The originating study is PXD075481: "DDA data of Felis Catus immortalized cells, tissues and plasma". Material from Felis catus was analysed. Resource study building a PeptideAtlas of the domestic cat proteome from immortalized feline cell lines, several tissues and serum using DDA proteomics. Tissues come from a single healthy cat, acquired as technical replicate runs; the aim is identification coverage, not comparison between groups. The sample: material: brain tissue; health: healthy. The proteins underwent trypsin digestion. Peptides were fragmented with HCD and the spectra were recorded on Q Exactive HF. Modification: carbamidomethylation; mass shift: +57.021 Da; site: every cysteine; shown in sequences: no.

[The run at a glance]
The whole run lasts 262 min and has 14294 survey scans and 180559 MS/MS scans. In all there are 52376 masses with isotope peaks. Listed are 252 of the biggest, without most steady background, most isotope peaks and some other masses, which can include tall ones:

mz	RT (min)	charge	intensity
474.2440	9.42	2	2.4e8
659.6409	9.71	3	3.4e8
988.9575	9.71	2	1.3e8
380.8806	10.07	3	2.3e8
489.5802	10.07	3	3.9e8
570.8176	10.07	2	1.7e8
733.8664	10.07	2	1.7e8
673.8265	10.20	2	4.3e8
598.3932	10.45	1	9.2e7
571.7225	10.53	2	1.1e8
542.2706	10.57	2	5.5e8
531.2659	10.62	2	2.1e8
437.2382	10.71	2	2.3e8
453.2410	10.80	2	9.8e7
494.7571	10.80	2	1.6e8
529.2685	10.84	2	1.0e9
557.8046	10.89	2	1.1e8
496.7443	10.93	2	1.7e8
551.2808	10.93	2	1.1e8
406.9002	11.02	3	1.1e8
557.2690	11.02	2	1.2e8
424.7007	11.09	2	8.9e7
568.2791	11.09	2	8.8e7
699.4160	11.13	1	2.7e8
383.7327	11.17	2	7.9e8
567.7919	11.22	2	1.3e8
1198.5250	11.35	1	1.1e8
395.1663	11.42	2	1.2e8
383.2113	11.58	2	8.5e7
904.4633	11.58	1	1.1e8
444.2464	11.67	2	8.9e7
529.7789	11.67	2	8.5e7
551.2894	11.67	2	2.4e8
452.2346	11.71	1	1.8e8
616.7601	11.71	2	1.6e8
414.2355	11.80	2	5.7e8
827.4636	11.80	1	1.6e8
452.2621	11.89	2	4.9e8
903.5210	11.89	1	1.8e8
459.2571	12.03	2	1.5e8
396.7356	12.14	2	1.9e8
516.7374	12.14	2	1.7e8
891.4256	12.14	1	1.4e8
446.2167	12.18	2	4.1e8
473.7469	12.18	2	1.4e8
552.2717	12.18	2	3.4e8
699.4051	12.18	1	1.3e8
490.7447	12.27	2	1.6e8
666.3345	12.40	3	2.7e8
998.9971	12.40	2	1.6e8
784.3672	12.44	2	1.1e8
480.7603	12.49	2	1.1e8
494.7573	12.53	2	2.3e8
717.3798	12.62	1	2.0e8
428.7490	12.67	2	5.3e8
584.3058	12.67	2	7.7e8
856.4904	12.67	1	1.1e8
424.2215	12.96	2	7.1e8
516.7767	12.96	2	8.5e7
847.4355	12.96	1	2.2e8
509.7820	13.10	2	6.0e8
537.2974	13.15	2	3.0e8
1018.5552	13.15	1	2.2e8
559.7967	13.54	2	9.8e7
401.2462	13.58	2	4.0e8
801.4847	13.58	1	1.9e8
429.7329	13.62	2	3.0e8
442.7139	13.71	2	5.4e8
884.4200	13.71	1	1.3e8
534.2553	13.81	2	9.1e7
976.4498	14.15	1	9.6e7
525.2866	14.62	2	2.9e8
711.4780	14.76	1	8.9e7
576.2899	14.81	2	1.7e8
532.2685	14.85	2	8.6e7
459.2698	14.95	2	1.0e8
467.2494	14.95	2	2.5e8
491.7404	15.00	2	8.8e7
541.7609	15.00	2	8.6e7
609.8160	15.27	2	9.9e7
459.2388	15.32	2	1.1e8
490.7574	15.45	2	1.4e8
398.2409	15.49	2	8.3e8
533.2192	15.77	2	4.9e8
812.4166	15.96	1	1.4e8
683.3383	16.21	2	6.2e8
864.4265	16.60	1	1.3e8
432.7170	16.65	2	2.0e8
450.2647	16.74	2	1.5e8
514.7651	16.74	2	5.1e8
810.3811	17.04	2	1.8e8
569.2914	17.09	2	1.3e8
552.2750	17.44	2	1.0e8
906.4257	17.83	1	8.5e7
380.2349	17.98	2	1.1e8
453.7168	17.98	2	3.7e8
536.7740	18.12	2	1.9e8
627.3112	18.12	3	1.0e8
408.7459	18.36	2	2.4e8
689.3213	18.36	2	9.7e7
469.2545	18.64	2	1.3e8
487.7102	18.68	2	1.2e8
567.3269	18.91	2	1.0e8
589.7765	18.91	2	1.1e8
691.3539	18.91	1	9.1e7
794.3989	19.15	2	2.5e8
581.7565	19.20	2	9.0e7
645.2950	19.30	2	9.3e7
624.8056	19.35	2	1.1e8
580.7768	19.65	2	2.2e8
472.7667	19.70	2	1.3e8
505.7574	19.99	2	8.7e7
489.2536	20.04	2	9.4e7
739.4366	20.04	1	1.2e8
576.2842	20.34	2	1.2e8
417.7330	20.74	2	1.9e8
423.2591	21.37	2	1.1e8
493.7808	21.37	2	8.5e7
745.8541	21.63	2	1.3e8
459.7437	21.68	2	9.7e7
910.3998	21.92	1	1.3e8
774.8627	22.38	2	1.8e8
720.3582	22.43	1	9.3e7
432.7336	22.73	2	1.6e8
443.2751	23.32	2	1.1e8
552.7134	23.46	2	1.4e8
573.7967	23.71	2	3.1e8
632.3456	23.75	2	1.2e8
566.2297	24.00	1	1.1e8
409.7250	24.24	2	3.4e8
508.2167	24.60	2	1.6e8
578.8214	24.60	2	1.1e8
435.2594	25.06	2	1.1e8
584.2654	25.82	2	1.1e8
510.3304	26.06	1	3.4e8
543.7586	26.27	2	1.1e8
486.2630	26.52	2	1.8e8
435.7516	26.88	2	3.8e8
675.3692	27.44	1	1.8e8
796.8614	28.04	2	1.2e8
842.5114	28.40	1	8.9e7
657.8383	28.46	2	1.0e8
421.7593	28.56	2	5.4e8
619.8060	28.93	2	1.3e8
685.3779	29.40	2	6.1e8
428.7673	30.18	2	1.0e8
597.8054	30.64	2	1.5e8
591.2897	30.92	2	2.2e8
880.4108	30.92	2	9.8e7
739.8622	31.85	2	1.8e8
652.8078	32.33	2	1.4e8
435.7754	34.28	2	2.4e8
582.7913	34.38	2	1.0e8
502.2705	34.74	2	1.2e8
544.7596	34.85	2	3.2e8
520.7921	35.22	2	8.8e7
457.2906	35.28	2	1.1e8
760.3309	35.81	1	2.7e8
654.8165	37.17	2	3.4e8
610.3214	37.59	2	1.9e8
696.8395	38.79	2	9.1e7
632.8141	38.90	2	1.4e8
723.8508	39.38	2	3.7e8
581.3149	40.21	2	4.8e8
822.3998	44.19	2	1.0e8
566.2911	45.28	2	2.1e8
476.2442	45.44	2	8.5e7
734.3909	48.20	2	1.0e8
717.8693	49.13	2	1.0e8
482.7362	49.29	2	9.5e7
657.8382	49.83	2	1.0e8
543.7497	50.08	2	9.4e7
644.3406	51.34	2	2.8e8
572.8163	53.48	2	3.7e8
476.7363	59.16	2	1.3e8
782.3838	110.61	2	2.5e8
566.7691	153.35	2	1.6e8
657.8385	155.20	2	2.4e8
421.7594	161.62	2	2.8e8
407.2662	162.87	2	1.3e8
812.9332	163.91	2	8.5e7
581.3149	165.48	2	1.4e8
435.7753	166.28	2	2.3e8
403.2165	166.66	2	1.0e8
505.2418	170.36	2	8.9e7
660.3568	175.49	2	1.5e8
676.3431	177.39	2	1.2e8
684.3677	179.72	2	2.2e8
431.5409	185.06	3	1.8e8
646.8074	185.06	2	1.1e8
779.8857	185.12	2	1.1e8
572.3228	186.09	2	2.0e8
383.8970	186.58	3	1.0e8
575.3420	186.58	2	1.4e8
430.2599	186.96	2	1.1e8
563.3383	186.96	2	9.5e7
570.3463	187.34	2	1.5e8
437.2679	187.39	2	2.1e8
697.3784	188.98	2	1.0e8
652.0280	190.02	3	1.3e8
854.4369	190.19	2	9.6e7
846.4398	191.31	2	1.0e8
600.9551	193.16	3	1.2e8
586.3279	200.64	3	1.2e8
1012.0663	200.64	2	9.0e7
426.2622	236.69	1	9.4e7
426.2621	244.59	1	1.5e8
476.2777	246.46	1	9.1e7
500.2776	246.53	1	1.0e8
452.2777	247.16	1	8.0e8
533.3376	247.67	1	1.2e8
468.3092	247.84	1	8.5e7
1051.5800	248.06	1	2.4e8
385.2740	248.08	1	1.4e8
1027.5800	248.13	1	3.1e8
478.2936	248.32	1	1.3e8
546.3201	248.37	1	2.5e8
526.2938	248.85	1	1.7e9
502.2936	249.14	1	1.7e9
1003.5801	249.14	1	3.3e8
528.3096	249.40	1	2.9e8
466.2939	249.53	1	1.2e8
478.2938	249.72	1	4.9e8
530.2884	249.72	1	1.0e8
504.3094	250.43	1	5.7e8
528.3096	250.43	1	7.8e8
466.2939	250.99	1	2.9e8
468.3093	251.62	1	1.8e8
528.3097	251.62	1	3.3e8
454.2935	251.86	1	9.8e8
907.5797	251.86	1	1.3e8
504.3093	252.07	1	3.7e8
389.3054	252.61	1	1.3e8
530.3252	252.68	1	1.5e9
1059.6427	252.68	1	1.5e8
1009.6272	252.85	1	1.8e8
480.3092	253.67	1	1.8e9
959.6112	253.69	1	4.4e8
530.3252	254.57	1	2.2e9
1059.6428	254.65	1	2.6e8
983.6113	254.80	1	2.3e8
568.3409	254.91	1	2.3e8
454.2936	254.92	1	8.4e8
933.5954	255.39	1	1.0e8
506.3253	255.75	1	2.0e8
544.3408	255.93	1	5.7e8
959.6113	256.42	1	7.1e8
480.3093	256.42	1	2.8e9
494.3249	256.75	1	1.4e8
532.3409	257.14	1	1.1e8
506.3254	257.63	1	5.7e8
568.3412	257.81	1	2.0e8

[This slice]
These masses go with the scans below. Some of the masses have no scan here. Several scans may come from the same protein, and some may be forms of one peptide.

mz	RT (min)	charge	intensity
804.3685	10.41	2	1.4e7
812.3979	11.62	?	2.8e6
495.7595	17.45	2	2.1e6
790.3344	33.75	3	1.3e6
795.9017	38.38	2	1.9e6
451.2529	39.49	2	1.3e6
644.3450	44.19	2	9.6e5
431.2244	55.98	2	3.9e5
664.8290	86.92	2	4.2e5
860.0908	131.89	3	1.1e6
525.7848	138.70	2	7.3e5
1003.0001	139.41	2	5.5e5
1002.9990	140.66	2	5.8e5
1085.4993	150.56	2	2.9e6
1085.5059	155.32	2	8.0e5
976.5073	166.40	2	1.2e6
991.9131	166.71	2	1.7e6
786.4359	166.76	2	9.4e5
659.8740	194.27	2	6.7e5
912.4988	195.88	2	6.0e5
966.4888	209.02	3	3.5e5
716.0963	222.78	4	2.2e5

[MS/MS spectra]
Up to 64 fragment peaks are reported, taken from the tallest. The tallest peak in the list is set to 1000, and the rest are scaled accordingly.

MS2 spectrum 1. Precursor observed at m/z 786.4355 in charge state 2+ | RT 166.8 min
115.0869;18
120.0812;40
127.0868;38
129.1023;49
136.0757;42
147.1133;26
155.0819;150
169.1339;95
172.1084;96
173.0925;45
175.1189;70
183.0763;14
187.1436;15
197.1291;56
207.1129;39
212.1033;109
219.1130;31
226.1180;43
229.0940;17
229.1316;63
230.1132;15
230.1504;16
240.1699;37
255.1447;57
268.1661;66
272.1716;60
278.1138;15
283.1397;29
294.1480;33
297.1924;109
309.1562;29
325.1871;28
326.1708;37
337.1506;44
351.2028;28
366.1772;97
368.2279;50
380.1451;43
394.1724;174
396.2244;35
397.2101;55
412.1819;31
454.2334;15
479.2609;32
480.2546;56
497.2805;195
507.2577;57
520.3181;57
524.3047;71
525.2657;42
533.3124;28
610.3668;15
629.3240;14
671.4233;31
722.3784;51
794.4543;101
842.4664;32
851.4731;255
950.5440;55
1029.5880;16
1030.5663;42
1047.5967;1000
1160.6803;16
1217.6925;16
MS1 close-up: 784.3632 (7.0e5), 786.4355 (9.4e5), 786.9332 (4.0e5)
Proposed peptides:
1. EAGPGLPVGPSLPQPR 0.99
Protein: Spectrin beta chain (SPTBN4, A0ABI8AMJ1)
Explained peaks: 175.1189 (y1 +R), 272.1716 (y2 +P), 497.2805 (y4 +PQ), 610.3668 (y5 +L), 794.4543 (y7 +PS), 851.4731 (y8 +G), 950.5440 (y9 +V), 1047.5967 (y10 +P), 524.3047 (y10++), 1160.6803 (y11 +L), 1217.6925 (y12 +G), 412.1819 (b5), 525.2657 (b6 +L), 255.1447 (y2-NH3), 480.2546 (y4-NH3), 1029.5880 (y10-H2O), 1030.5663 (y10-NH3), 183.0763 (b2-H2O), 337.1506 (b4-H2O), 394.1724 (b5-H2O), 507.2577 (b6-H2O), 173.0925 (a2), 230.1132 (a3), 127.0868 (internal-GP-CO), 155.0819 (internal-GP), 169.1339 (internal-PV-CO), 197.1291 (internal-PV), 212.1033 (internal-GPG), 226.1180 (internal-PQ), 268.1661 (internal-PGL), 283.1397 (internal-AGPG), 325.1871 (internal-GPGL), 351.2028 (internal-PVGP)

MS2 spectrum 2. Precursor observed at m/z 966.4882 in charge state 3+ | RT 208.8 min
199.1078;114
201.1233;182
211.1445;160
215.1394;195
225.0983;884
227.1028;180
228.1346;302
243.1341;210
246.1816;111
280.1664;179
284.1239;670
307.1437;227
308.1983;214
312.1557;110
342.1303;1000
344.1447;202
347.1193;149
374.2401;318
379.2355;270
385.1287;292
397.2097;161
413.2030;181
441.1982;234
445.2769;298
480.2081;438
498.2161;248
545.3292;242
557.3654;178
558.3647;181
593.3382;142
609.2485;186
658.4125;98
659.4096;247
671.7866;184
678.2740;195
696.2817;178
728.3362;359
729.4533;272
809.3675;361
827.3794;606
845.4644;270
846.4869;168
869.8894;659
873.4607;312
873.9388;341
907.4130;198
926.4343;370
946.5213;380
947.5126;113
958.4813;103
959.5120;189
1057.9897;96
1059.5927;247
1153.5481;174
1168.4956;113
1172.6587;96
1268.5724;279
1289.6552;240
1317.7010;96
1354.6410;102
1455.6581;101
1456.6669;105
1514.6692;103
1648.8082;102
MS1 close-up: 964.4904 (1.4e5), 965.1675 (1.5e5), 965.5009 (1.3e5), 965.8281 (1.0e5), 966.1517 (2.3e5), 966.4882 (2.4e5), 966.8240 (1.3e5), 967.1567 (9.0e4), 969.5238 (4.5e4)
Proposed peptides:
1. EPVGDESIPEDVLNLDDLTADTLANLK as its M+1 isotope 0.80
2. EPVGDESIPEDVLN(+0.98)LDDLTADTLANLK 0.10
Deamidation and a 13C precursor both add about 1 Da.
Protein: serine--tRNA ligase (SARS1, A0ABI7ZLF4)
Explained peaks (best match): 374.2401 (y3 +NLK), 445.2769 (y4 +A), 558.3647 (y5 +L), 659.4096 (y6 +T), 845.4644 (y8 +AD), 946.5213 (y9 +T), 1059.5927 (y10 +L), 1289.6552 (y12 +DD), 227.1028 (b2 +EP), 498.2161 (b5 +VGD), 827.3794 (b8 +ESI), 1168.4956 (b11 +PED), 480.2081 (b5-H2O), 609.2485 (b6-H2O), 696.2817 (b7-H2O), 809.3675 (b8-H2O), 199.1078 (a2), 342.1303 (internal-PED), 344.1447 (internal-EDV), 441.1982 (internal-PEDV)

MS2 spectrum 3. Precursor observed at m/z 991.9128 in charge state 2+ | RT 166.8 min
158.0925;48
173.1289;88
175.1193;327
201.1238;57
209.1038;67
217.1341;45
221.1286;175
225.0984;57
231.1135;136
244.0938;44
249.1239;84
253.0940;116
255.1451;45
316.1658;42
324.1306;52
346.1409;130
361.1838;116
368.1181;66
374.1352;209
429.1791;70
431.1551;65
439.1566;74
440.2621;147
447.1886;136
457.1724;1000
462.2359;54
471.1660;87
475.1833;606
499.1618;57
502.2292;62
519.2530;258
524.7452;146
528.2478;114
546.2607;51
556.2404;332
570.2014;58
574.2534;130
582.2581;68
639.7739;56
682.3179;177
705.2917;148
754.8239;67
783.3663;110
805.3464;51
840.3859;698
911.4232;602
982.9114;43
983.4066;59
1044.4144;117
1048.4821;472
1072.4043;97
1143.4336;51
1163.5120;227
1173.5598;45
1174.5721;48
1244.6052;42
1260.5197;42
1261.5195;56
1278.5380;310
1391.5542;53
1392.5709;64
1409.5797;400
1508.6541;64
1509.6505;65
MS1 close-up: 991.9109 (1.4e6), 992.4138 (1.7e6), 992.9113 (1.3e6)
Proposed peptides:
1. (-17.03)-QDFTVMDDHAGTYGTGER 0.99
Protein: Microtubule-associated protein (MAPT, A0ABI7XER1)
Explained peaks: 175.1193 (y1 +R), 361.1838 (y3 +GE), 462.2359 (y4 +T), 519.2530 (y5 +G), 682.3179 (y6 +Y), 783.3663 (y7 +T), 840.3859 (y8 +G), 911.4232 (y9 +A), 1048.4821 (y10 +H), 524.7452 (y10++), 1163.5120 (y11 +D), 582.2581 (y11++), 1278.5380 (y12 +D), 639.7739 (y12++), 1409.5797 (y13 +M), 1508.6541 (y14 +V), 754.8239 (y14++), 805.3464 (y15++ +T), 374.1352 (b3 +(-17.03)-QDF), 475.1833 (b4 +T), 574.2534 (b5 +V), 705.2917 (b6 +M), 1072.4043 (b9 +DDH), 1143.4336 (b10 +A), 158.0925 (y1-NH3), 502.2292 (y5-NH3), 1260.5197 (y12-H2O), 1261.5195 (y12-NH3), 457.1724 (b4-H2O), 556.2404 (b5-H2O), 346.1409 (a3), 447.1886 (a4), 546.2607 (a5), 1044.4144 (a9), 982.9114 (parent-H2O++), 983.4066 (parent-NH3++), 173.1289 (internal-TV-CO), 201.1238 (internal-TV), 209.1038 (internal-HA), 221.1286 (internal-FT-CO), 225.0984 (internal-DH-CO), 231.1135 (internal-FT-H2O), 249.1239 (internal-FT), 253.0940 (internal-DH), 324.1306 (internal-DHA), 368.1181 (internal-DDH), 439.1566 (internal-DDHA), 499.1618 (internal-MDDH), 1509.6505 (y14 M+1)

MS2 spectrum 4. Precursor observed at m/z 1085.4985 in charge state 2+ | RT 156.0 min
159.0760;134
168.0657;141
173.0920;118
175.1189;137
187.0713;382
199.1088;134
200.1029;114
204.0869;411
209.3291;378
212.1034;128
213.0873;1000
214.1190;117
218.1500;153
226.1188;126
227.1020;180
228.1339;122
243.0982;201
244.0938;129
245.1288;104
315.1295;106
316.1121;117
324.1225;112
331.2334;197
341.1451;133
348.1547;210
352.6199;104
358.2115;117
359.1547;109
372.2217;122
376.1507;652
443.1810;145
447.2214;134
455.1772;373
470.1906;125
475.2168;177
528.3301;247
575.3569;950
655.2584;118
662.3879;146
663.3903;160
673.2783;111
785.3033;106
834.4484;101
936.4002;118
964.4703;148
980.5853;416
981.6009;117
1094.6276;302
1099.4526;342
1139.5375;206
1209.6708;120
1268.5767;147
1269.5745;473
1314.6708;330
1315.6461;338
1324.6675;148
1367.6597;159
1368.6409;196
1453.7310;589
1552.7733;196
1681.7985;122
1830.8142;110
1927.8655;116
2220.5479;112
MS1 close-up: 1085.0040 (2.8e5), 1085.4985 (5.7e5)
Proposed peptides:
1. (+42.01)-AEPDYVEDDNPELIRPQK 0.90
Protein: Family with sequence similarity 107 member B (FAM107B, A0ABI7XW50)
Explained peaks: 372.2217 (y3 +PQK), 528.3301 (y4 +R), 980.5853 (y8), 1094.6276 (y9 +N), 1209.6708 (y10 +D), 1324.6675 (y11 +D), 1453.7310 (y12 +E), 1552.7733 (y13 +V), 964.4703 (y16++ +PDY), 243.0982 (b2 +(+42.01)-AE), 455.1772 (b4 +PD), 341.1451 (internal-NPE), 376.1507 (internal-PDY), 475.2168 (internal-PDYV)
Probable second peptide in the scan: ATGEENAQVETSCESPFLAK/2 at m/z 1084.50, with 173.0920 (b2), 218.1500 (y2), 331.2334 (y3), 359.1547 (b4), 575.3569 (y5), 662.3879 (y6), 673.2783 (b7), 1139.5375 (y10), 1268.5767 (y11)

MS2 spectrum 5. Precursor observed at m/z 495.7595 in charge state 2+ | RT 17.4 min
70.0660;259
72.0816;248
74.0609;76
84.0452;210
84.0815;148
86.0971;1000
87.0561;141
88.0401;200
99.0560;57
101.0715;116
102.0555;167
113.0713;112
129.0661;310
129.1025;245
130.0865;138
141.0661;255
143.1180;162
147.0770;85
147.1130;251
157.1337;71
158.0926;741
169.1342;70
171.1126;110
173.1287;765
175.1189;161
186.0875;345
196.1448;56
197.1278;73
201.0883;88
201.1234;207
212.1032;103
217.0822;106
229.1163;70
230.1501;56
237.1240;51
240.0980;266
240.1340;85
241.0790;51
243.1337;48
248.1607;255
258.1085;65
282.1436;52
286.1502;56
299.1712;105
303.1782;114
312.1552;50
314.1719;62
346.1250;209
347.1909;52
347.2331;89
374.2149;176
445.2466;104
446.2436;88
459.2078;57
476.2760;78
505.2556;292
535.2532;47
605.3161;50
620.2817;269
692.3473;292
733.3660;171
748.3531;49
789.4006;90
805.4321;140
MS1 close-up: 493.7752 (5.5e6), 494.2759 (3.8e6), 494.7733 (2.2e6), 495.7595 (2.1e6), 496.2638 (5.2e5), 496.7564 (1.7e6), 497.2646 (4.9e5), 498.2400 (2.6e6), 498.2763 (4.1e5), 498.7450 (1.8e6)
Proposed peptides:
1. NALSEEVTK 0.99
Protein: Dehydrogenase/reductase 7 (DHRS7, A0ABI7ZCS0)
Explained peaks: 147.1130 (y1 +K), 248.1607 (y2 +T), 347.2331 (y3 +V), 476.2760 (y4 +E), 605.3161 (y5 +E), 692.3473 (y6 +S), 805.4321 (y7 +L), 186.0875 (b2 +NA), 299.1712 (b3 +L), 129.1025 (y1-H2O), 130.0865 (y1-NH3), 230.1501 (y2-H2O), 282.1436 (b3-NH3), 87.0561 (a1), 158.0926 (a2), 346.1250 (internal-SEE), 459.2078 (internal-LSEE), 72.0816 (immonium V), 74.0609 (immonium T), 84.0452 (immonium E-H2O), 84.0815 (immonium K-NH3), 86.0971 (immonium L/I), 102.0555 (immonium E)
Probable second peptide in the scan: EQLDMAGAR/2 at m/z 495.74, with 175.1189 (y1), 258.1085 (b2), 303.1782 (y3), 374.2149 (y4), 505.2556 (y5), 620.2817 (y6), 733.3660 (y7)

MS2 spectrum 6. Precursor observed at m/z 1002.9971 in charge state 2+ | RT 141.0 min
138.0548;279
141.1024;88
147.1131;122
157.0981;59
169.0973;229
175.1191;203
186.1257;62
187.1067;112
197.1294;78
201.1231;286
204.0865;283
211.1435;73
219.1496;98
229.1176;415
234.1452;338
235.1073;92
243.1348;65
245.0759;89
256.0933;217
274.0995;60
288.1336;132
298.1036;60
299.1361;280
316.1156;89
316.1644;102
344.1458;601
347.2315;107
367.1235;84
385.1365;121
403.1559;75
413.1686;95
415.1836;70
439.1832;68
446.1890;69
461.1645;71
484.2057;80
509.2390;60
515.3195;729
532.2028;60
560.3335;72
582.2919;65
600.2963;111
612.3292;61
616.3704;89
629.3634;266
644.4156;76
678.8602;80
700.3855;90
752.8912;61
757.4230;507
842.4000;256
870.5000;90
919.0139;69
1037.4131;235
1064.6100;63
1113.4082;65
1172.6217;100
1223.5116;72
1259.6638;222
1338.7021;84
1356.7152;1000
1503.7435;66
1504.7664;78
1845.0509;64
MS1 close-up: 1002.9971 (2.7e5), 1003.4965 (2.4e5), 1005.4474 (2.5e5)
Proposed peptides:
1. VEDASFPSGGSTIGANPALSK 0.99
Protein: WH1 domain-containing protein (SCAF4, A0ABI7WMP5)
Explained peaks: 147.1131 (y1 +K), 234.1452 (y2 +S), 347.2315 (y3 +L), 515.3195 (y5 +PA), 629.3634 (y6 +N), 757.4230 (y8 +GA), 870.5000 (y9 +I), 1172.6217 (y13), 1259.6638 (y14 +S), 1356.7152 (y15 +P), 678.8602 (y15++), 229.1176 (b2 +VE), 344.1458 (b3 +D), 415.1836 (b4 +A), 1338.7021 (y15-H2O), 484.2057 (b5-H2O), 201.1231 (a2), 141.1024 (internal-PA-CO), 169.0973 (internal-PA), 235.1073 (internal-SF), 245.0759 (internal-ED), 298.1036 (internal-EDA-H2O), 299.1361 (internal-PSGG), 316.1156 (internal-EDA)

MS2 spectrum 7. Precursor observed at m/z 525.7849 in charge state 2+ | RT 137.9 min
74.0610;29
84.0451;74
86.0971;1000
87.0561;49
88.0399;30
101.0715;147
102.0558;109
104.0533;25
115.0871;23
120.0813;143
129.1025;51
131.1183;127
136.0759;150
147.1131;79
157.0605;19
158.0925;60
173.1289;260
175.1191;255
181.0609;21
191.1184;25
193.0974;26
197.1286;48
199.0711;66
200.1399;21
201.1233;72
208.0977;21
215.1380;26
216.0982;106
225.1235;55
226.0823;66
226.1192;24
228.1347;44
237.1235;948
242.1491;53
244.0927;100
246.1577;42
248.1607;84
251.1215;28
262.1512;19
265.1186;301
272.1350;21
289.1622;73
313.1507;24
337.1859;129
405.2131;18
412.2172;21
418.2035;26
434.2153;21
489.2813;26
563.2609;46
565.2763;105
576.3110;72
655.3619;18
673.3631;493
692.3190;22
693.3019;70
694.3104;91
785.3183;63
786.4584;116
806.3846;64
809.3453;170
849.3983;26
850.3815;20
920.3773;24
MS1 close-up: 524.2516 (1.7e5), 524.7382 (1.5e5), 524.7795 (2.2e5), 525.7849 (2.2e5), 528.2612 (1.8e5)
Proposed peptides:
1. TYLPSQVSR 0.99
Protein: Coatomer subunit beta' (COPB2, A0ABI7XSD1)
Explained peaks: 175.1191 (y1 +R), 262.1512 (y2 +S), 489.2813 (y4 +QV), 576.3110 (y5 +S), 673.3631 (y6 +P), 337.1859 (y6++), 265.1186 (b2 +TY), 158.0925 (y1-NH3), 74.0610 (a1), 237.1235 (a2), 200.1399 (internal-QV-CO), 216.0982 (internal-SQ), 228.1347 (internal-QV), 313.1507 (internal-PSQ), 412.2172 (internal-PSQV), 84.0451 (immonium Q-NH3), 86.0971 (immonium L/I), 101.0715 (immonium Q), 136.0759 (immonium Y)

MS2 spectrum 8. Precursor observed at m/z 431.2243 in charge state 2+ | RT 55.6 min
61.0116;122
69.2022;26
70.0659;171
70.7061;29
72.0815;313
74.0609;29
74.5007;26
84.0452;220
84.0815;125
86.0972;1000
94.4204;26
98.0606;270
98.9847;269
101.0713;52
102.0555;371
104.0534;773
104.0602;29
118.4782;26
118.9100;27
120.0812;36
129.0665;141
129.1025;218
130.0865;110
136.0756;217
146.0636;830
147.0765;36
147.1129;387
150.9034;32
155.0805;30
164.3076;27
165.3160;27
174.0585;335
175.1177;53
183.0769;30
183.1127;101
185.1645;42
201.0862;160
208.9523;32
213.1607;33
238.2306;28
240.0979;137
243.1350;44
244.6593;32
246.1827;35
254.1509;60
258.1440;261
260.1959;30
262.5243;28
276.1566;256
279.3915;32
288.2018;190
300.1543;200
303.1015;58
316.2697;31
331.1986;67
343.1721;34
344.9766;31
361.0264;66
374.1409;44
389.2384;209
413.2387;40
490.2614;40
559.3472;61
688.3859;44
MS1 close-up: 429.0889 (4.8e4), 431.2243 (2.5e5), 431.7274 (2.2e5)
Proposed peptides:
1. (+42.01)-MEAVIEK 0.99
Protein: MTSS I-BAR domain containing 1 (MTSS1, A0ABI7YNA9)
Explained peaks: 147.1129 (y1 +K), 276.1566 (y2 +E), 389.2384 (y3 +I), 244.6593 (y4++ +V), 559.3472 (y5 +A), 688.3859 (y6 +E), 174.0585 (b1 +(+42.01)-M), 303.1015 (b2 +E), 374.1409 (b3 +A), 129.1025 (y1-H2O), 130.0865 (y1-NH3), 258.1440 (y2-H2O), 146.0636 (a1), 183.0769 (internal-EA-H2O), 185.1645 (internal-VI-CO), 201.0862 (internal-EA), 213.1607 (internal-VI), 243.1350 (internal-IE), 300.1543 (internal-EAV), 413.2387 (internal-EAVI), 72.0815 (immonium V), 84.0452 (immonium E-H2O), 84.0815 (immonium K-NH3), 86.0972 (immonium L/I), 102.0555 (immonium E), 104.0534 (immonium M)

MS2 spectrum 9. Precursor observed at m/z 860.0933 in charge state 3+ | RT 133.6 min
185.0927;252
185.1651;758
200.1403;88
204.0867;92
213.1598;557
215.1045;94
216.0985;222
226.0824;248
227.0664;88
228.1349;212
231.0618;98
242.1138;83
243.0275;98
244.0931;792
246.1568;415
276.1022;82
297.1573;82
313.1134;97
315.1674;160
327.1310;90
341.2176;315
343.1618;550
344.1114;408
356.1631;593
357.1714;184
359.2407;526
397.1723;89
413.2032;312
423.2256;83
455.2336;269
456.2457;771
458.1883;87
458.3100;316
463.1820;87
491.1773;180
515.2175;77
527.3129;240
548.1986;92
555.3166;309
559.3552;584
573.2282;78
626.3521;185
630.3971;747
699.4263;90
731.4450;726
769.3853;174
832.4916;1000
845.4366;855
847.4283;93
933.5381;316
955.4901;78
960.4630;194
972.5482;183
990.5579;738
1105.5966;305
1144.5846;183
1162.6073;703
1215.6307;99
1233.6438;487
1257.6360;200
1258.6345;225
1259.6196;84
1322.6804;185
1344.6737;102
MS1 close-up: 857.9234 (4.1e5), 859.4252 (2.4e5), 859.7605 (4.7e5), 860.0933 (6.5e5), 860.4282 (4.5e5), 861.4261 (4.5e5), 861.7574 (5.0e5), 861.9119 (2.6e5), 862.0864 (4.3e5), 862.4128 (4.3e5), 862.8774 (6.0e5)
Proposed peptides: unknown

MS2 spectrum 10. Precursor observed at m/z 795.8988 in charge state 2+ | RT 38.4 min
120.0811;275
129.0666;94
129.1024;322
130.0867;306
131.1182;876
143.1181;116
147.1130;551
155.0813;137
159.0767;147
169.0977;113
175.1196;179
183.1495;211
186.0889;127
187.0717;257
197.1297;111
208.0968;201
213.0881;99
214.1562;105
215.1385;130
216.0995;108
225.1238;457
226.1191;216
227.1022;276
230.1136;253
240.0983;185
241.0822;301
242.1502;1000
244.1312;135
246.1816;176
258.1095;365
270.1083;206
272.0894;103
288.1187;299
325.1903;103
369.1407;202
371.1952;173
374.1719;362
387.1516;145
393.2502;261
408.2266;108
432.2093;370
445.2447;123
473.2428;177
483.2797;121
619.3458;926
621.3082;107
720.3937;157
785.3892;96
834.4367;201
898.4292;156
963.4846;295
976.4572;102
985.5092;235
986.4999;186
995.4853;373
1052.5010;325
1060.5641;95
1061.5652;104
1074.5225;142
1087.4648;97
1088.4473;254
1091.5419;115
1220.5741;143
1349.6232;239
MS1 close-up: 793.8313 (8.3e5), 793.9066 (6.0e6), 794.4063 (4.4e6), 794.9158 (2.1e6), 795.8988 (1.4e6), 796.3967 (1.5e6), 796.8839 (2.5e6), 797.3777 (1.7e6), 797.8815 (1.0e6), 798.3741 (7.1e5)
Proposed peptides:
1. LQEEQENTPEFVK 0.90
Protein: Family with sequence similarity 107 member B (FAM107B, A0ABI7XW50)
Explained peaks: 147.1130 (y1 +K), 246.1816 (y2 +V), 393.2502 (y3 +F), 619.3458 (y5 +PE), 720.3937 (y6 +T), 834.4367 (y7 +N), 963.4846 (y8 +E), 1091.5419 (y9 +Q), 1220.5741 (y10 +E), 1349.6232 (y11 +E), 242.1502 (b2 +LQ), 371.1952 (b3 +E), 129.1024 (y1-H2O), 130.0867 (y1-NH3), 473.2428 (y8-H2O++), 225.1238 (b2-NH3), 214.1562 (a2), 369.1407 (internal-QEE-H2O), 374.1719 (internal-PEF), 387.1516 (internal-QEE), 120.0811 (immonium F)

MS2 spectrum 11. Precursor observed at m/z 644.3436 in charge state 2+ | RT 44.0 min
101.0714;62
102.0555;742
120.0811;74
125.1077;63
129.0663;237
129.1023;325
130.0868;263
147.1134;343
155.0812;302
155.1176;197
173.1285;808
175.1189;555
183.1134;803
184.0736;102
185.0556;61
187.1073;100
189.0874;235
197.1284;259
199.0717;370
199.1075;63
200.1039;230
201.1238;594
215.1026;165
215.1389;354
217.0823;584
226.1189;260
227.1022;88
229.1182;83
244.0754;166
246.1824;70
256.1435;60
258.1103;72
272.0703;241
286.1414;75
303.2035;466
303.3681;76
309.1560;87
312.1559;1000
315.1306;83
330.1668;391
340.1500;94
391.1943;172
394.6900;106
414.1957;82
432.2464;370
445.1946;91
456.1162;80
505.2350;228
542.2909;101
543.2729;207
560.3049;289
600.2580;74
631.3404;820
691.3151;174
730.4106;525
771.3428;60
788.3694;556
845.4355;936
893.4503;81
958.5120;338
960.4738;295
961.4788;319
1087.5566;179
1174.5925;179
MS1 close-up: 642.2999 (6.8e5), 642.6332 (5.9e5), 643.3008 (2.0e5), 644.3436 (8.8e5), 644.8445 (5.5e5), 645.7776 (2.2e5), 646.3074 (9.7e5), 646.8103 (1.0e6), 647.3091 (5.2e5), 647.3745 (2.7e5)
Proposed peptides:
1. LSEIDVAQEGVK 0.99
Protein: a variant or close relative of EF-hand domain-containing protein (EFHD2, A0ABI8AK86)
Explained peaks: 147.1134 (y1 +K), 246.1824 (y2 +V), 303.2035 (y3 +G), 432.2464 (y4 +E), 560.3049 (y5 +Q), 631.3404 (y6 +A), 730.4106 (y7 +V), 845.4355 (y8 +D), 958.5120 (y9 +I), 1087.5566 (y10 +E), 1174.5925 (y11 +S), 201.1238 (b2 +LS), 330.1668 (b3 +E), 129.1023 (y1-H2O), 130.0868 (y1-NH3), 542.2909 (y5-H2O), 543.2729 (y5-NH3), 183.1134 (b2-H2O), 312.1559 (b3-H2O), 173.1285 (a2), 187.1073 (internal-DV-CO), 189.0874 (internal-SE-CO), 199.0717 (internal-SE-H2O), 200.1039 (internal-AQ), 215.1026 (internal-DV), 217.0823 (internal-SE), 229.1182 (internal-ID), 258.1103 (internal-QE), 286.1414 (internal-DVA), 315.1306 (internal-QEG), 414.1957 (internal-DVAQ), 445.1946 (internal-SEID), 101.0714 (immonium Q), 102.0555 (immonium E)

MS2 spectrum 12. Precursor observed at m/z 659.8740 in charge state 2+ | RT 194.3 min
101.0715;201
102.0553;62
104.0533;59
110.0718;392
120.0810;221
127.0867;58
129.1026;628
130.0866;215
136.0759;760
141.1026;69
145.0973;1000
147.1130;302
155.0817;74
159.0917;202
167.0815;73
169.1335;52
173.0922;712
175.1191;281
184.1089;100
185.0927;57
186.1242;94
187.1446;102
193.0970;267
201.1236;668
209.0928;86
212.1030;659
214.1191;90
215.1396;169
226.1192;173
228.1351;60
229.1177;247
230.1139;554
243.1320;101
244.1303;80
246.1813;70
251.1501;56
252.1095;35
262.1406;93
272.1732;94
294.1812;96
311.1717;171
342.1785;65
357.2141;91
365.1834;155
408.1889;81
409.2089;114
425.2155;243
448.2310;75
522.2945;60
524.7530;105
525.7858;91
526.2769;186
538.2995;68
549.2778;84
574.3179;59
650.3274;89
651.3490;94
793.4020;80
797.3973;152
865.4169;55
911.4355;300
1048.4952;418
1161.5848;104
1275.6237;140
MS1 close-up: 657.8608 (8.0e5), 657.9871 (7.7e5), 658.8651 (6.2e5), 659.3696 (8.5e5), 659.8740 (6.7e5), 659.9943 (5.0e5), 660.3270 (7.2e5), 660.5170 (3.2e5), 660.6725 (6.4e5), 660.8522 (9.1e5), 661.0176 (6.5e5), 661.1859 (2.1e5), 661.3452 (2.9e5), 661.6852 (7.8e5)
Proposed peptides:
1. DKLNNLVLFDK 0.85
Protein: 40S ribosomal protein S25 (HMGN2, A0ABI7Y4A6)
Explained peaks: 147.1130 (y1 +K), 262.1406 (y2 +D), 409.2089 (y3 +F), 522.2945 (y4 +L), 244.1303 (b2 +DK), 357.2141 (b3 +L), 129.1026 (y1-H2O), 130.0866 (y1-NH3), 226.1192 (b2-H2O), 120.0810 (immonium F)
Probable second peptide in the scan: TAGYPNVNIHNFTTSWR/3 at m/z 659.99, with 173.0922 (b2), 175.1191 (y1), 230.1139 (b3), 448.2310 (y3), 549.2778 (y4), 650.3274 (y5), 797.3973 (y6), 911.4355 (y7), 1048.4952 (y8), 1161.5848 (y9), 1275.6237 (y10)

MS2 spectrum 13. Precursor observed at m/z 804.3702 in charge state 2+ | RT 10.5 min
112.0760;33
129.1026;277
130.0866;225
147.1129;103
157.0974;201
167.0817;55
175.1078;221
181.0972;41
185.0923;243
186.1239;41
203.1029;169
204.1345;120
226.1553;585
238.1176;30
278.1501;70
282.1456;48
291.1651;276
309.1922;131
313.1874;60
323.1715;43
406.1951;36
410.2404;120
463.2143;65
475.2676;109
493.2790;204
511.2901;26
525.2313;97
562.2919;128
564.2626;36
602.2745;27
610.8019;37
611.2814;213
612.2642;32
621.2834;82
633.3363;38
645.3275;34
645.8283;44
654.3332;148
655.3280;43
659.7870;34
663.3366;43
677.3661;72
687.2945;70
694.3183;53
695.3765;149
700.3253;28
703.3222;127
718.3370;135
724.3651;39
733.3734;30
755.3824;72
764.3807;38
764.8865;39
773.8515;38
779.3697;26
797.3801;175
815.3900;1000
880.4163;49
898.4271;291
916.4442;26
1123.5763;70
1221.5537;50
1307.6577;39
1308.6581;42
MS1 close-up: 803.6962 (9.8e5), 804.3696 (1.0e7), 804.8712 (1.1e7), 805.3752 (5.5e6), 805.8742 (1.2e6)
Proposed peptides:
1. TTPSPKT(+79.97)PPGTGDSGK 0.95
Protein: Microtubule-associated protein (MAPT, A0ABI7XER1)
Explained peaks: 147.1129 (y1 +K), 204.1345 (y2 +G), 291.1651 (y3 +S), 406.1951 (y4 +D), 463.2143 (y5 +G), 564.2626 (y6 +T), 621.2834 (y7 +G), 718.3370 (y8 +P), 815.3900 (y9 +P), 1221.5537 (y12 +PKT(+79.97)), 611.2814 (y12++), 703.3222 (y14++ +PS), 203.1029 (b2 +TT), 129.1026 (y1-H2O), 130.0866 (y1-NH3), 186.1239 (y2-H2O), 700.3253 (y8-H2O), 797.3801 (y9-H2O), 898.4271 (y10-H3PO4), 1123.5763 (y12-H3PO4), 562.2919 (y12-H3PO4++), 602.2745 (y12-H2O++), 1307.6577 (y14-H3PO4), 654.3332 (y14-H3PO4++), 694.3183 (y14-H2O++), 185.0923 (b2-H2O), 282.1456 (b3-H2O), 695.3765 (b7-H3PO4), 175.1078 (a2), 755.3824 (parent-H3PO4++), 226.1553 (internal-PK), 313.1874 (internal-SPK), 410.2404 (internal-PSPK), 525.2313 (internal-PPGTGD), 1308.6581 (y14-H3PO4 M+1)

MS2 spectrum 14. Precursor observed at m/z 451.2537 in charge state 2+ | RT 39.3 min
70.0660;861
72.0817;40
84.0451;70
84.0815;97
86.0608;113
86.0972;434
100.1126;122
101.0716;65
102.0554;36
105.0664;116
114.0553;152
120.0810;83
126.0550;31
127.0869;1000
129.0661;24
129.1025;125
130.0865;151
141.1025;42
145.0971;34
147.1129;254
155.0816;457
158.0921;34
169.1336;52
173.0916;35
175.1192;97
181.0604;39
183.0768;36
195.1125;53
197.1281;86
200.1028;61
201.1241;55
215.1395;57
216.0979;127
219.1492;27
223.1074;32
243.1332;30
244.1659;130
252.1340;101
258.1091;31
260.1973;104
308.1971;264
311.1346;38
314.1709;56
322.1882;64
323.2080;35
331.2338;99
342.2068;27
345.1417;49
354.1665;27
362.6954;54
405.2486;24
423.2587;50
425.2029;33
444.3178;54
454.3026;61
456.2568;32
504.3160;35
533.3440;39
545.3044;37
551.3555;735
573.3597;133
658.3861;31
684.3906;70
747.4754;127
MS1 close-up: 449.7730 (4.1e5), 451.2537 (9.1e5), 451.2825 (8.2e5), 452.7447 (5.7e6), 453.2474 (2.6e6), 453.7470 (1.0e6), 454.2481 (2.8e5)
Proposed peptides:
1. (+42.01)-ASQELALK 0.99
Protein: a variant or close relative of EF-hand domain-containing protein (EFHD2, A0ABI8AK86)
Explained peaks: 147.1129 (y1 +K), 260.1973 (y2 +L), 331.2338 (y3 +A), 444.3178 (y4 +L), 573.3597 (y5 +E), 114.0553 (b1 +(+42.01)-A), 129.1025 (y1-H2O), 130.0865 (y1-NH3), 684.3906 (y6-NH3), 342.2068 (y6-H2O++), 183.0768 (b2-H2O), 311.1346 (b3-H2O), 86.0608 (a1), 173.0916 (a2), 314.1709 (internal-ELA), 345.1417 (internal-SQE), 84.0451 (immonium E-H2O), 84.0815 (immonium K-NH3), 86.0972 (immonium L/I), 101.0716 (immonium Q), 102.0554 (immonium E)
Probable second peptide in the scan: GPPVPPLPK/2 at m/z 451.28, with 155.0816 (b2), 244.1659 (y2), 252.1340 (b3), 454.3026 (y4), 545.3044 (b6), 551.3555 (y5), 747.4754 (y7)

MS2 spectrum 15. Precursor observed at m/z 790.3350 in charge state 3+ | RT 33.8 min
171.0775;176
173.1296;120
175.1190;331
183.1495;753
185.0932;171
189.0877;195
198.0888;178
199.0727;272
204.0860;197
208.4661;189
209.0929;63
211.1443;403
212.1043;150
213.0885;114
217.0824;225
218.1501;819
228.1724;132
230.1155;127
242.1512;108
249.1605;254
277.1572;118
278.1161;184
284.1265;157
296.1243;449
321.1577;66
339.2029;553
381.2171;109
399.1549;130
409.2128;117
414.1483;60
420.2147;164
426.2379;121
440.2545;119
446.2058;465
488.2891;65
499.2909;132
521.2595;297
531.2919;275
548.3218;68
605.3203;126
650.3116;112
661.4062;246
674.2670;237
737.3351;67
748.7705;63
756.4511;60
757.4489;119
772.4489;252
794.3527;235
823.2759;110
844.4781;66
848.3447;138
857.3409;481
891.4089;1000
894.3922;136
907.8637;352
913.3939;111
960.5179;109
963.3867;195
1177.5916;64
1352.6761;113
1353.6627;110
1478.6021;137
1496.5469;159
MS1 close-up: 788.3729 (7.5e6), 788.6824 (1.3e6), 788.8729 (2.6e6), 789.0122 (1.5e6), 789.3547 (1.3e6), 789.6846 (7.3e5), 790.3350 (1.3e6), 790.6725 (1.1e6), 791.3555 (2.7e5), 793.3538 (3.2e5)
Proposed peptides:
1. ESPLQTPADDGSEEPGSETSDAK plus a sodium ion in place of a proton (+21.982 Da), site not determined 0.40
Protein: Microtubule-associated protein (MAPT, A0ABI7XER1), if the peptide is right
Explained peaks: 218.1501 (y2 +AK), 420.2147 (y4 +SD), 521.2595 (y5 +T), 650.3116 (y6 +E), 737.3351 (y7 +S), 794.3527 (y8 +G), 891.4089 (y9 +P), 446.2058 (y9++), 857.3409 (y17++), 907.8637 (y18++ +T), 217.0824 (b2 +ES), 1478.6021 (b14), 848.3447 (y17-H2O++), 963.3867 (y19-NH3++), 199.0727 (b2-H2O), 296.1243 (b3-H2O), 409.2128 (b4-H2O), 189.0877 (a2), 183.1495 (internal-PL-CO), 185.0932 (internal-SP), 211.1443 (internal-PL), 212.1043 (internal-QT-H2O), 230.1155 (internal-QT), 242.1512 (internal-LQ), 284.1265 (internal-PAD), 339.2029 (internal-PLQ), 399.1549 (internal-PADD), 426.2379 (internal-SPLQ), 440.2545 (internal-PLQT)

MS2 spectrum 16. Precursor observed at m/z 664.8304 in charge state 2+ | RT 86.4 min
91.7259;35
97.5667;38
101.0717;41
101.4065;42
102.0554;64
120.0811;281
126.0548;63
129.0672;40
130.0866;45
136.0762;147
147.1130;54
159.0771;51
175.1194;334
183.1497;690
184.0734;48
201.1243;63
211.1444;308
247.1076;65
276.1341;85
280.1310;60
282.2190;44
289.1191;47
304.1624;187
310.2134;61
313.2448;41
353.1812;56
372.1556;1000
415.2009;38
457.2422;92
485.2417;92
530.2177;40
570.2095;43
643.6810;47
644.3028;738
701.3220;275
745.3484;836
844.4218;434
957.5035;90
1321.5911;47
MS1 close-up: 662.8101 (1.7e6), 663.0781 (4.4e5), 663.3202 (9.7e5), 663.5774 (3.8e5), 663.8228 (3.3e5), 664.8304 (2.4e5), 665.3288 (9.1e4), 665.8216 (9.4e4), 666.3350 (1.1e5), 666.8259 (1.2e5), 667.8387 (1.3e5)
Proposed peptides:
1. (-17.03)-QYPLVTPNEER 0.95
Protein: Coatomer subunit beta' (COPB2, A0ABI7XSD1)
Explained peaks: 175.1194 (y1 +R), 304.1624 (y2 +E), 644.3028 (y5 +PNE), 745.3484 (y6 +T), 844.4218 (y7 +V), 957.5035 (y8 +L), 372.1556 (b3 +(-17.03)-QYP), 485.2417 (b4 +L), 530.2177 (y4-NH3), 247.1076 (a2), 183.1497 (internal-PL-CO), 201.1243 (internal-VT), 211.1444 (internal-PL), 310.2134 (internal-PLV), 101.0717 (immonium Q), 102.0554 (immonium E), 136.0762 (immonium Y)

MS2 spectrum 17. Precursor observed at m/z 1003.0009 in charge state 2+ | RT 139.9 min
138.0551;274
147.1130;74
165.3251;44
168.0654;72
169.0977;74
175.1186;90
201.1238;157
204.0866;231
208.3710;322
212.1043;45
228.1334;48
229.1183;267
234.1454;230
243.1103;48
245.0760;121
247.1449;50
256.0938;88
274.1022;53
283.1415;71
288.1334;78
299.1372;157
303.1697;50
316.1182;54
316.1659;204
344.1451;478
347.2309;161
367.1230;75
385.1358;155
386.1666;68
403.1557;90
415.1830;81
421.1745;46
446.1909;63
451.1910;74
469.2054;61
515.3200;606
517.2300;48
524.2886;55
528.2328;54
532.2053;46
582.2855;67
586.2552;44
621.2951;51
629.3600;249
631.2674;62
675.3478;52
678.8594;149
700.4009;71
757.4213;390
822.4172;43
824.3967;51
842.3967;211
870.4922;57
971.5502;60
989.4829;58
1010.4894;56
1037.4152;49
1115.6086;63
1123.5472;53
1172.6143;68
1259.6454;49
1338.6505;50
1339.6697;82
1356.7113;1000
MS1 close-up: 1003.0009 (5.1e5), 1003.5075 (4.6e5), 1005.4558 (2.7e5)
The same precursor as scan 6. Recurring here: scan 6's y5, y6, y8, y9, y13, y14, y15 and y15++.
Proposed peptides:
1. VEDASFPSGGSTIGANPALSK 0.99
Protein: WH1 domain-containing protein (SCAF4, A0ABI7WMP5)
Explained peaks: 147.1130 (y1 +K), 234.1454 (y2 +S), 347.2309 (y3 +L), 515.3200 (y5 +PA), 629.3600 (y6 +N), 700.4009 (y7 +A), 757.4213 (y8 +G), 870.4922 (y9 +I), 971.5502 (y10 +T), 1115.6086 (y12 +GS), 1172.6143 (y13 +G), 1259.6454 (y14 +S), 1356.7113 (y15 +P), 678.8594 (y15++), 229.1183 (b2 +VE), 344.1451 (b3 +D), 415.1830 (b4 +A), 1339.6697 (y15-NH3), 822.4172 (y18-H2O++), 631.2674 (b6-H2O), 201.1238 (a2), 169.0977 (internal-PA), 212.1043 (internal-NP), 243.1103 (internal-GAN), 245.0760 (internal-ED), 256.0938 (internal-DAS-H2O), 274.1022 (internal-DAS), 283.1415 (internal-ANP), 299.1372 (internal-PSGG), 386.1666 (internal-PSGGS), 421.1745 (internal-DASF)

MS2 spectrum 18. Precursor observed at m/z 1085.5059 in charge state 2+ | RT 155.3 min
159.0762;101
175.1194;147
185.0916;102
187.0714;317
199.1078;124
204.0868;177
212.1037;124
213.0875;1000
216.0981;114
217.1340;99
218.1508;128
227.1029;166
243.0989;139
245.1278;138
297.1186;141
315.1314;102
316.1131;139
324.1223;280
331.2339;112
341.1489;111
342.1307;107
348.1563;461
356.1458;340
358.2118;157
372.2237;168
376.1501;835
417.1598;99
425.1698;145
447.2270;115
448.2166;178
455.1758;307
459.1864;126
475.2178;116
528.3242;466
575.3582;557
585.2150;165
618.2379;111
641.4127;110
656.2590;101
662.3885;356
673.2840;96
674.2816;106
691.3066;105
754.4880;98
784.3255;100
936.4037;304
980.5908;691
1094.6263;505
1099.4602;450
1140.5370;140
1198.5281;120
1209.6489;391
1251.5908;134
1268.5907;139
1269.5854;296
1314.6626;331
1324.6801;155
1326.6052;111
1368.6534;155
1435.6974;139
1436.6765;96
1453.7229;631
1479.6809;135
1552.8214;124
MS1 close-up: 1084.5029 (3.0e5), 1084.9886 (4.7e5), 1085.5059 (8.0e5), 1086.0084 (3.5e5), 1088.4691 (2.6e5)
The same precursor as scan 4. Shared peaks include that scan's b4, y3, y4, y8, y9, y10, y11 and y12.
Proposed peptides:
1. (+42.01)-AEPDYVEDDNPELIRPQK 0.90
Protein: Family with sequence similarity 107 member B (FAM107B, A0ABI7XW50)
Explained peaks: 372.2237 (y3 +PQK), 528.3242 (y4 +R), 641.4127 (y5 +I), 754.4880 (y6 +L), 980.5908 (y8 +PE), 1094.6263 (y9 +N), 1209.6489 (y10 +D), 1324.6801 (y11 +D), 1453.7229 (y12 +E), 243.0989 (b2 +(+42.01)-AE), 455.1758 (b4 +PD), 618.2379 (b5 +Y), 1435.6974 (y12-H2O), 342.1307 (internal-EPD), 376.1501 (internal-PDY), 475.2178 (internal-PDYV)

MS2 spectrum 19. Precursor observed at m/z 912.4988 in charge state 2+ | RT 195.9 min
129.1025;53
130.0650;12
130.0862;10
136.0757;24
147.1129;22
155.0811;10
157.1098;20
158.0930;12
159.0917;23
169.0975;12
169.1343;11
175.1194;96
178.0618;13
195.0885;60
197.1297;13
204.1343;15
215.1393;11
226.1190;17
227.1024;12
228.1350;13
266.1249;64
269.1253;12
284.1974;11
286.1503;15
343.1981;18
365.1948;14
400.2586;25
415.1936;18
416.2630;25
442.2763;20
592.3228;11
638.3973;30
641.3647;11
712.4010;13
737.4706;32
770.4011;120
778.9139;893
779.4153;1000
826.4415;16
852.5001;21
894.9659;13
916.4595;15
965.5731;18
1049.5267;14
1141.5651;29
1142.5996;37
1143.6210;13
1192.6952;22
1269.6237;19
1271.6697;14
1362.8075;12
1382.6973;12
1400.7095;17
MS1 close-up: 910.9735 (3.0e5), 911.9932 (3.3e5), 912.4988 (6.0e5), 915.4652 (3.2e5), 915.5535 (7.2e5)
Proposed peptides: not identified

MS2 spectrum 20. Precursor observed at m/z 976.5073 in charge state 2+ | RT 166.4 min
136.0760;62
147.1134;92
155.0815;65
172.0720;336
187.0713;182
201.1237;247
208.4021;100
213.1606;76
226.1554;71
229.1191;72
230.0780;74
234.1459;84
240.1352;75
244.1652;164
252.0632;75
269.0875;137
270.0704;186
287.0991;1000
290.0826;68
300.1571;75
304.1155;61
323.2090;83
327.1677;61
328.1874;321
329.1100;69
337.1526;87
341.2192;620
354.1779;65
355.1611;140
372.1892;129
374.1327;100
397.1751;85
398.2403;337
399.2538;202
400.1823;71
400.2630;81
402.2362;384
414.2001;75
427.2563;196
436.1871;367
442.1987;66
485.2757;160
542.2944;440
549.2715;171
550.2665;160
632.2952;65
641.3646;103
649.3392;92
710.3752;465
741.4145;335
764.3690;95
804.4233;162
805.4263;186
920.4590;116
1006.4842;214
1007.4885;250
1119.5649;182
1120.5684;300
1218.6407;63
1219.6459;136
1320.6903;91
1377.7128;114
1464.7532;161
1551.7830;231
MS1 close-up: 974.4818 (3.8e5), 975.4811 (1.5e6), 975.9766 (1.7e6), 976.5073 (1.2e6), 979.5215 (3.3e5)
Proposed peptides:
1. EVGELQAQTAALPLEPASK 0.90
Protein: Spectrin beta chain (SPTBN4, A0ABI8AMJ1)
Explained peaks: 147.1134 (y1 +K), 234.1459 (y2 +S), 402.2362 (y4 +PA), 741.4145 (y7 +PLE), 229.1191 (b2 +EV), 397.1751 (b4-H2O), 201.1237 (a2)

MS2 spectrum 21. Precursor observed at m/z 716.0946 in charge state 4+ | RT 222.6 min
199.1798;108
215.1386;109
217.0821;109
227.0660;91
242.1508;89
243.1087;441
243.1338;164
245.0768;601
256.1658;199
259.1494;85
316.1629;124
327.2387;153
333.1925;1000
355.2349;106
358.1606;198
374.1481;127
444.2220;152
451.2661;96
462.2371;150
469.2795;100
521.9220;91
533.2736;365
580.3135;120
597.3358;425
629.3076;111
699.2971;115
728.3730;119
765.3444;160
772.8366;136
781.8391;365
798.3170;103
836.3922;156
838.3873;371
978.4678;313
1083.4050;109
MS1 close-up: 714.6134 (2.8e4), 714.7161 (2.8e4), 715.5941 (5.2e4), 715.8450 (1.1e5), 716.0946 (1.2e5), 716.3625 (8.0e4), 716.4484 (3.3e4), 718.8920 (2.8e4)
Proposed peptides:
1. LAAVNQMVDELIECGHTAAATMAEWK as its M+2 isotope 0.90
Protein: Spectrin beta chain (SPTBN4, A0ABI8AMJ1)
Explained peaks: 333.1925 (y2 +WK), 462.2371 (y3 +E), 533.2736 (y4 +A), 836.3922 (y7 +ATM), 978.4678 (y9 +AA), 781.8391 (y14++), 838.3873 (y15++ +I), 256.1658 (b3 +LAA), 355.2349 (b4 +V), 469.2795 (b5 +N), 597.3358 (b6 +Q), 728.3730 (b7 +M), 316.1629 (y2-NH3), 444.2220 (y3-H2O), 772.8366 (y14-H2O++), 451.2661 (b5-H2O), 580.3135 (b6-NH3), 327.2387 (a4), 215.1386 (internal-EL-CO), 217.0821 (internal-DE-CO), 227.0660 (internal-DE-H2O), 242.1508 (internal-AAV), 243.1087 (internal-NQ), 243.1338 (internal-EL), 245.0768 (internal-DE), 358.1606 (internal-DEL), 374.1481 (internal-NQM)

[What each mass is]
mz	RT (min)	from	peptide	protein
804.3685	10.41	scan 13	TTPSPKT(+79.97)PPGTGDSGK	MAPT
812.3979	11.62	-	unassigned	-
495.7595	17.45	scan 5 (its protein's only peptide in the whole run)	NALSEEVTK	DHRS7 (rests on one peptide)
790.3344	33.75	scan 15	ESPLQTPADDGSEEPGSETSDAK with a sodium ion in place of a proton (+21.982 Da) (unlocalised) (only a guess)	MAPT, if the peptide is right
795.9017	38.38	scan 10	LQEEQENTPEFVK	FAM107B
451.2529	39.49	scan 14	(+42.01)-ASQELALK	a variant or close relative of EFHD2
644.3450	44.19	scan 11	LSEIDVAQEGVK	a variant or close relative of EFHD2
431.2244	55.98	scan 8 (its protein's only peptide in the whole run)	(+42.01)-MEAVIEK	MTSS1 (rests on one peptide)
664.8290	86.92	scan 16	(-17.03)-QYPLVTPNEER	COPB2
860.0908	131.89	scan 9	unassigned	-
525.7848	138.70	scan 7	TYLPSQVSR	COPB2
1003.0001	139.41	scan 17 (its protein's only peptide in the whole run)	VEDASFPSGGSTIGANPALSK	SCAF4 (rests on one peptide)
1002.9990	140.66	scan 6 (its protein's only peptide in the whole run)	VEDASFPSGGSTIGANPALSK	SCAF4 (rests on one peptide)
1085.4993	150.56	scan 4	(+42.01)-AEPDYVEDDNPELIRPQK	FAM107B
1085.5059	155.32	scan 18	(+42.01)-AEPDYVEDDNPELIRPQK	FAM107B
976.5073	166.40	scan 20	EVGELQAQTAALPLEPASK	SPTBN4
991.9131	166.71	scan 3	(-17.03)-QDFTVMDDHAGTYGTGER	MAPT
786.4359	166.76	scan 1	EAGPGLPVGPSLPQPR	SPTBN4
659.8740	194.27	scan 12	DKLNNLVLFDK	HMGN2
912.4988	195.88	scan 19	unassigned	-
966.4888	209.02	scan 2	EPVGDESIPEDVLNLDDLTADTLANLK as its M+1 isotope (uncertain)	SARS1
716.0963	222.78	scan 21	LAAVNQMVDELIECGHTAAATMAEWK as its M+2 isotope	SPTBN4

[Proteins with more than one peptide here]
- Scans 1, 20 and 21: 3 peptides of Spectrin beta chain (SPTBN4, A0ABI8AMJ1). These scans cover residues 1469-1487, 1788-1813 and 2338-2353 of its 2568 residues.
- Scans 3 and 13: 2 peptides of Microtubule-associated protein (MAPT, A0ABI7XER1). These scans cover residues 6-23 and 180-195 of its 446 residues. Scan 15 may belong here too.
- Scans 4, 10 and 18: 2 peptides of Family with sequence similarity 107 member B (FAM107B, A0ABI7XW50). These scans cover residues 179-196 and 278-290 of its 308 residues.
- Scans 7 and 16: 2 peptides of Coatomer subunit beta' (COPB2, A0ABI7XSD1). These scans cover residues 760-768 and 823-833 of its 905 residues.
- Scans 11 and 14: 2 peptides of EF-hand domain-containing protein (EFHD2, A0ABI8AK86) or of its close relatives.